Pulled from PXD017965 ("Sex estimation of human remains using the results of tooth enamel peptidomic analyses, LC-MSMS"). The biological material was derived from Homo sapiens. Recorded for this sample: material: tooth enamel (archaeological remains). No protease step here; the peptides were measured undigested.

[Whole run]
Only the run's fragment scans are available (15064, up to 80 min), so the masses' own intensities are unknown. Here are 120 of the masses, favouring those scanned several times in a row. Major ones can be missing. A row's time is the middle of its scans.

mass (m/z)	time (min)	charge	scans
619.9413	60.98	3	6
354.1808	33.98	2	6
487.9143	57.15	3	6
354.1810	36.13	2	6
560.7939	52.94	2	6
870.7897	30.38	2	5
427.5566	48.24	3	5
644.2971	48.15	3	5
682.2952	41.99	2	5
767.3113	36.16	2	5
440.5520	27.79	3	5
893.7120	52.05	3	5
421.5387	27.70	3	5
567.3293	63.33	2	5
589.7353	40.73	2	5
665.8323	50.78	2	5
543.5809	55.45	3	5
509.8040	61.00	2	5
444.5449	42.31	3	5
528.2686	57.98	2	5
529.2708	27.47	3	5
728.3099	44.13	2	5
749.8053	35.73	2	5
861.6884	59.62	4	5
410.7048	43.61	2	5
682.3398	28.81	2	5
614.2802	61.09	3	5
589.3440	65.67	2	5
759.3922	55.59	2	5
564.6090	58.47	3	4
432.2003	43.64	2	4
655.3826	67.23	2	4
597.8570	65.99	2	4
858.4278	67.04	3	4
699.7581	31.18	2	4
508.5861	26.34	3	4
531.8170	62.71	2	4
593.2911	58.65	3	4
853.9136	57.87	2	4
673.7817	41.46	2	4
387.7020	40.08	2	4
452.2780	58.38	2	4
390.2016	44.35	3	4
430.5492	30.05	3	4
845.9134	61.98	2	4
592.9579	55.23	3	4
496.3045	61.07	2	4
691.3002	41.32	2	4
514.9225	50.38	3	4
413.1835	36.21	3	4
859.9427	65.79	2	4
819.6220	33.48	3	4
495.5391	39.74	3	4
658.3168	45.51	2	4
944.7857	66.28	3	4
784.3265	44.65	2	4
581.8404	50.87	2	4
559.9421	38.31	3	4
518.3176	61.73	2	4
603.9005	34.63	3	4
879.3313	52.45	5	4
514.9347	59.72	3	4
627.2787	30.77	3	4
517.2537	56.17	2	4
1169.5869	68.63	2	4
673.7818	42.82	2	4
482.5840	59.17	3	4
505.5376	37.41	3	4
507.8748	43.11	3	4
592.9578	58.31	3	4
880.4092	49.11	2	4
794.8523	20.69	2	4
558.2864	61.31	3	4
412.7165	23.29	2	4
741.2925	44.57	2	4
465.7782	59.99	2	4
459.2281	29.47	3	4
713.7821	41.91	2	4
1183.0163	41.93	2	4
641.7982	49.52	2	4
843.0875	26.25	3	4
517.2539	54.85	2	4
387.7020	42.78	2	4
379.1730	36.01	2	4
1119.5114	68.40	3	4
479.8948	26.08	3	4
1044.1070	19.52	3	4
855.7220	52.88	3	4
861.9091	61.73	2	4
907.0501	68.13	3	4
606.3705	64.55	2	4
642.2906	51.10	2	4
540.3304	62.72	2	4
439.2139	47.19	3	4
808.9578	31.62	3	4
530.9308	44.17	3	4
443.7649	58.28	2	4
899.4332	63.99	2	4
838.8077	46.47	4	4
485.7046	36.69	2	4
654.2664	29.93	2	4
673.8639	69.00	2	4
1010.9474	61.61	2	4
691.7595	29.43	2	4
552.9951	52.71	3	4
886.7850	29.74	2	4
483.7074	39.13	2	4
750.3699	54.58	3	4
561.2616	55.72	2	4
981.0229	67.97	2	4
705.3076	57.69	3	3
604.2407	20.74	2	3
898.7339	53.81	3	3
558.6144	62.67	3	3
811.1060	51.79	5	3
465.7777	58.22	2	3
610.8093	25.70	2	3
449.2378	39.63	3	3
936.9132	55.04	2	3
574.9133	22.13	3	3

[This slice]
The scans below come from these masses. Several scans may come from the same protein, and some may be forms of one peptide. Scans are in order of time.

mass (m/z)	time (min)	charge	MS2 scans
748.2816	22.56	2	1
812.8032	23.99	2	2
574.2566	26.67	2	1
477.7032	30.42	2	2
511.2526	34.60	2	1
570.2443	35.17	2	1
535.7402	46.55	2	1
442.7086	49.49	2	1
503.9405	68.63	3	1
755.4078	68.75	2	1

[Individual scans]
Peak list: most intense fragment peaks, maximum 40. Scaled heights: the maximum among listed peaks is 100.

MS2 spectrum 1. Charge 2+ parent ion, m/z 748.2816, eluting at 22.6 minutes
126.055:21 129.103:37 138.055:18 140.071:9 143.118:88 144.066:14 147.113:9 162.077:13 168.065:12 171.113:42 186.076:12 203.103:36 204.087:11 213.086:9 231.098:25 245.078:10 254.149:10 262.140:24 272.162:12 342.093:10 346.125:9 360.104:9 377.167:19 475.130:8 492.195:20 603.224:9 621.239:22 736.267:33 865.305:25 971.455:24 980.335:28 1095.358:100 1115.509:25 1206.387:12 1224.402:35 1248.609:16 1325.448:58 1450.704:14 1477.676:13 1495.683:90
Fragment ions:
147.113 → y1 +K
262.140 → y2 +D
377.167 → y3 +D
492.195 → y4 +D
621.239 → y5 +E
736.267 → y6 +D
865.305 → y7 +E
980.335 → y8 +D
1095.358 → y9 +D
1224.402 → y10 +E
1325.448 → y11 +T
171.113 → b2 +AV
272.162 → b3 +T
129.103 → y1-H2O
603.224 → y5-H2O
1206.387 → y10-H2O
254.149 → b3-H2O
143.118 → a2
203.103 → internal-TE-CO
213.086 → internal-TE-H2O
231.098 → internal-TE
245.078 → internal-ED
342.093 → internal-EDD-H2O
346.125 → internal-TED
360.104 → internal-EDD
475.130 → internal-DDED
Potential peptides:
1. AVTEDDEDEDDDK (high)
From: Testican-1 (SPOCK1, Q08629)

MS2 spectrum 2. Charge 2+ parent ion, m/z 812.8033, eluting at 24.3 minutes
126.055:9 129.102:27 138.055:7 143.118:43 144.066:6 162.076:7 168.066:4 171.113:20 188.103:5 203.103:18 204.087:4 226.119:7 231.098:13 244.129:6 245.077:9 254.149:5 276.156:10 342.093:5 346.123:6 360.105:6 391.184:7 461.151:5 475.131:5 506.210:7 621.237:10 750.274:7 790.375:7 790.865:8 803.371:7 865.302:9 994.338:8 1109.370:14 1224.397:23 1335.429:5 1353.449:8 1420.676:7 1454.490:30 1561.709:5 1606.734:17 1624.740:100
Against scan 1, this peptide measures about 129.04 Da heavier. The peaks in common include that scan's b2. Shifted by that mass: that scan's y1 to 276.156 (y2 here), y2 to 391.184 (y3 here), y3 to 506.210 (y4 here), y4 to 621.237 (y5 here), y5 to 750.274 (y6 here).
Fragment ions:
276.156 → y2 +KE
391.184 → y3 +D
506.210 → y4 +D
621.237 → y5 +D
750.274 → y6 +E
865.302 → y7 +D
994.338 → y8 +E
1109.370 → y9 +D
1224.397 → y10 +D
1353.449 → y11 +E
1454.490 → y12 +T
171.113 → b2 +AV
1335.429 → y11-H2O
254.149 → b3-H2O
143.118 → a2
203.103 → internal-TE-CO
231.098 → internal-TE
244.129 → internal-DK
245.077 → internal-ED
342.093 → internal-EDD-H2O
346.123 → internal-TED
360.105 → internal-EDD
461.151 → internal-TEDD
475.131 → internal-DDED
Potential peptides:
1. AVTEDDEDEDDDKE (high)
From: Testican-1 (SPOCK1, Q08629)

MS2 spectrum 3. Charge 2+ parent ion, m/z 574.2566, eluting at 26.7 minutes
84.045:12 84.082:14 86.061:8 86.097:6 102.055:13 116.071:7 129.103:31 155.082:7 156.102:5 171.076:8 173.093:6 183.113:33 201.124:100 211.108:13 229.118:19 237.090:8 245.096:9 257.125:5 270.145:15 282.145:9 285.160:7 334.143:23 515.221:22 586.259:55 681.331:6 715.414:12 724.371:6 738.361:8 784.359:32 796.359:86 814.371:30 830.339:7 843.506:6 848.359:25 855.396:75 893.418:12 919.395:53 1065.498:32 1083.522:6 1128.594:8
Fragment ions:
237.090 → y2 +M(ox)A
334.143 → y3 +P
848.359 → y8
919.395 → y9 +A
229.118 → b2 +EV
814.371 → b8
173.093 → y2-CH4SO
270.145 → y3-CH4SO
784.359 → y8-CH4SO
830.339 → y8-H2O
855.396 → y9-CH4SO
211.108 → b2-H2O
282.145 → b3-H2O
681.331 → b7-H2O
796.359 → b8-H2O
893.418 → b9-H2O
102.055 → a1
201.124 → a2
245.096 → internal-PM(ox)
84.045 → imm. E-H2O
Potential peptides:
1. EVAGGREDPM(ox)A (fairly high)
From: Ameloblastin (AMBN, Q9NP70)

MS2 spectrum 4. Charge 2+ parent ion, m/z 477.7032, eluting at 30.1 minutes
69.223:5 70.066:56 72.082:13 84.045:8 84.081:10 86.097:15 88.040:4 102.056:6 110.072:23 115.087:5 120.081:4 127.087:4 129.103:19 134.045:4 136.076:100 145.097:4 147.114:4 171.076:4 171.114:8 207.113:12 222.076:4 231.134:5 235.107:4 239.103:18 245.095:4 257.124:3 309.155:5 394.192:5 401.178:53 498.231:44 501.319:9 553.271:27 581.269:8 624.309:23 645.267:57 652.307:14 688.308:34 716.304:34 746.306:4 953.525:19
Fragment ions:
239.103 → y2 +YG
401.178 → b3 +RED
498.231 → b4 +P
645.267 → b5 +M(ox)
716.304 → b6 +A
581.269 → b5-CH4SO
652.307 → b6-CH4SO
688.308 → a6
207.113 → internal-AY-CO
235.107 → internal-AY
245.095 → internal-PM(ox)
70.066 → imm. P
84.045 → imm. E-H2O
88.040 → imm. D
102.056 → imm. E
136.076 → imm. Y
Potential peptides:
1. REDPM(ox)AYG (fairly high)
From: Ameloblastin (AMBN, Q9NP70)

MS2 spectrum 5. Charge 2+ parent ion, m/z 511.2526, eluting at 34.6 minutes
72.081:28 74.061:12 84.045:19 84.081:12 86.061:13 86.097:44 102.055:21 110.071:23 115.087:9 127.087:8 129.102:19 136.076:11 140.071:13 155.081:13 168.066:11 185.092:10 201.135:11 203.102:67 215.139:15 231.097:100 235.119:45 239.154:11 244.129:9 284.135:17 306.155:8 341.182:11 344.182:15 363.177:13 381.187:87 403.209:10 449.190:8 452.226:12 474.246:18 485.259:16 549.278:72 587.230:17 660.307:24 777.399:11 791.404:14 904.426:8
Fragment ions:
284.135 → y3 +HAG
381.187 → y4 +P
452.226 → y5 +A
549.278 → y6 +P
791.404 → y8 +LE
231.097 → b2 +TE
344.182 → b3 +L
363.177 → y4-H2O
660.307 → y7-H2O
74.061 → a1
203.102 → a2
235.119 → internal-PH
306.155 → internal-APH
403.209 → internal-PAPH
474.246 → internal-PAPHA
84.045 → imm. E-H2O
86.097 → imm. L/I
102.055 → imm. E
110.071 → imm. H
Potential peptides:
1. TELEPAPHAG (high)
From: Ameloblastin (AMBN, Q9NP70)

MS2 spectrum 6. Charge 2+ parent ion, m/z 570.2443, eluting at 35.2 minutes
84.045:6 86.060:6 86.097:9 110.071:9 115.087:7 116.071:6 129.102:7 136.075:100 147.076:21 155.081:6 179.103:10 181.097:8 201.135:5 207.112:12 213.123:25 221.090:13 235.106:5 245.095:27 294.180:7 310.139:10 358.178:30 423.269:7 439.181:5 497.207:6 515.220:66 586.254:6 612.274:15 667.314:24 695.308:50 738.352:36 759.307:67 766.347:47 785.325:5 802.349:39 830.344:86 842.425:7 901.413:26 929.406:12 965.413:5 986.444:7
Fragment ions:
147.076 → y2 +GA
310.139 → y3 +Y
515.220 → b5
612.274 → b6 +P
759.307 → b7 +M(ox)
830.344 → b8 +A
497.207 → b9++ +Y
695.308 → b7-CH4SO
766.347 → b8-CH4SO
929.406 → b9-CH4SO
802.349 → a8
207.112 → internal-AY-CO
221.090 → internal-YG
235.106 → internal-AY
245.095 → internal-PM(ox)
84.045 → imm. E-H2O
136.075 → imm. Y
Potential peptides:
1. GGREDPM(ox)AYGA (high)
From: Ameloblastin (AMBN, Q9NP70)

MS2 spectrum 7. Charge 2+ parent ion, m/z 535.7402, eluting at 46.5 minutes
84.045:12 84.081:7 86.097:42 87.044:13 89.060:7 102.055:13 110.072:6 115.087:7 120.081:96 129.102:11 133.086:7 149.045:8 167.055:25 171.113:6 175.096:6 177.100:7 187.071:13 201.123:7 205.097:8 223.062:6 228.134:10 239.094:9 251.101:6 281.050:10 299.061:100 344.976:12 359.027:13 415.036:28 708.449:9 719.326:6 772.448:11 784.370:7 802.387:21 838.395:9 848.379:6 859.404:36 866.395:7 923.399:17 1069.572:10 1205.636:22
Fragment ions:
923.399 → y9
205.097 → b2 +FG
719.326 → b7
866.395 → b8 +F
187.071 → y2-H2O
802.387 → y8-CH4SO
859.404 → y9-CH4SO
848.379 → b8-H2O
177.100 → a2
84.045 → imm. E-H2O
102.055 → imm. E
120.081 → imm. F
Potential peptides:
1. FGGM(ox)RPGFEG (fairly high)
From: Ameloblastin (AMBN, Q9NP70)

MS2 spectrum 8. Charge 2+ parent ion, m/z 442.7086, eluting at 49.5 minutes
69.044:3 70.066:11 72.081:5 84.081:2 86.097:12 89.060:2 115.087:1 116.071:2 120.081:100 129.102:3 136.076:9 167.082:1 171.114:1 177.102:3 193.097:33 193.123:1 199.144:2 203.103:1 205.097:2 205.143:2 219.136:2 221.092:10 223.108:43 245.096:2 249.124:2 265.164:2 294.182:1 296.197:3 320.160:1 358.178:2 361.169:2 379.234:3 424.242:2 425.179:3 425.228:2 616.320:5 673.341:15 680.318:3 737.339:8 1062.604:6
Fragment ions:
223.108 → y2 +GF
320.160 → y3 +P
680.318 → y6 +GM(ox)R
737.339 → y7 +G
205.097 → b2 +FG
616.320 → y6-CH4SO
673.341 → y7-CH4SO
177.102 → a2
70.066 → imm. P
120.081 → imm. F
Potential peptides:
1. FGGM(ox)RPGF (fairly high)
From: Ameloblastin (AMBN, Q9NP70)

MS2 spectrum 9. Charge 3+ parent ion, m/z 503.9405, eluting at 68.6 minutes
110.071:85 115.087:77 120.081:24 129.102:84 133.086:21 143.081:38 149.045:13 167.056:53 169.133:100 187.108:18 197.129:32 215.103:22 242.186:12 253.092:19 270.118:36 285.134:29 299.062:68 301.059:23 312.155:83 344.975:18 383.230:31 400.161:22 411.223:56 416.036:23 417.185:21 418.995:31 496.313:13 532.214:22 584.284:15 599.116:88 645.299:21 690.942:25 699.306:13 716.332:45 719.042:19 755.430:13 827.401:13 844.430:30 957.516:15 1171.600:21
Fragment ions:
270.118 → y2 +HN
417.185 → y3 +F
532.214 → y4 +D
645.299 → y5 +L
716.332 → y6 +A
844.430 → y7 +K
957.516 → y8 +L
1171.600 → y10 +DV
143.081 → b2 +AA
253.092 → y2-NH3
400.161 → y3-NH3
699.306 → y6-NH3
827.401 → y7-NH3
115.087 → a2
312.155 → internal-PVD
411.223 → internal-PVDV
110.071 → imm. H
120.081 → imm. F
Potential peptides:
1. AAPVDVLKALDFHN (high)
From: Collagen alpha-1(XI) chain (COL11A1, P12107)

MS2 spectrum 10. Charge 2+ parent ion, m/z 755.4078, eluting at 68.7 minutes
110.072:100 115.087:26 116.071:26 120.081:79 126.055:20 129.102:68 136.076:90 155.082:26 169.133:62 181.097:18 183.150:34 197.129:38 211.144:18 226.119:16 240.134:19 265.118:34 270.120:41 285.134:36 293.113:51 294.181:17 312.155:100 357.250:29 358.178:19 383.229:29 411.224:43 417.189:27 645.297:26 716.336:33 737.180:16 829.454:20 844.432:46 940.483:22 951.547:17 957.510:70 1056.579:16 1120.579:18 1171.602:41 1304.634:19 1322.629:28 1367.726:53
Same neutral mass as scan 9, at another charge and at about the same time. Recurring here: that scan's y2, y3, y5, y6, y7, y8 and y10.
Fragment ions:
270.120 → y2 +HN
417.189 → y3 +F
645.297 → y5 +LD
716.336 → y6 +A
844.432 → y7 +K
957.510 → y8 +L
1056.579 → y9 +V
1171.602 → y10 +D
1367.726 → y12 +PV
240.134 → b3 +AAP
940.483 → y8-NH3
115.087 → a2
169.133 → internal-PV-CO
197.129 → internal-PV
285.134 → internal-FH
312.155 → internal-PVD
411.224 → internal-PVDV
110.072 → imm. H
120.081 → imm. F
Potential peptides:
1. AAPVDVLKALDFHN (high)
From: Collagen alpha-1(XI) chain (COL11A1, P12107)

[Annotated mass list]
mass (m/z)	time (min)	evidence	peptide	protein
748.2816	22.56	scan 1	AVTEDDEDEDDDK	SPOCK1
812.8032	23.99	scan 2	AVTEDDEDEDDDKE	SPOCK1
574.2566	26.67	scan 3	EVAGGREDPM(ox)A	AMBN
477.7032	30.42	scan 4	REDPM(ox)AYG	AMBN
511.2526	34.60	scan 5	TELEPAPHAG	AMBN
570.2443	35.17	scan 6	GGREDPM(ox)AYGA	AMBN
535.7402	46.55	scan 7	FGGM(ox)RPGFEG	AMBN
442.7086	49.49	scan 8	FGGM(ox)RPGF	AMBN
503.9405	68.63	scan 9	AAPVDVLKALDFHN	COL11A1
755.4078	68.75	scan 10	AAPVDVLKALDFHN	COL11A1

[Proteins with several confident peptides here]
- Scans 1 and 2: 2 peptides of Testican-1 (SPOCK1, Q08629). These scans cover residues 419-432 of its 439 residues.
- Scans 3, 4, 5, 6, 7 and 8: 6 peptides of Ameloblastin (AMBN, Q9NP70). These scans cover residues 264-277, 282-291 and 343-352 of its 447 residues.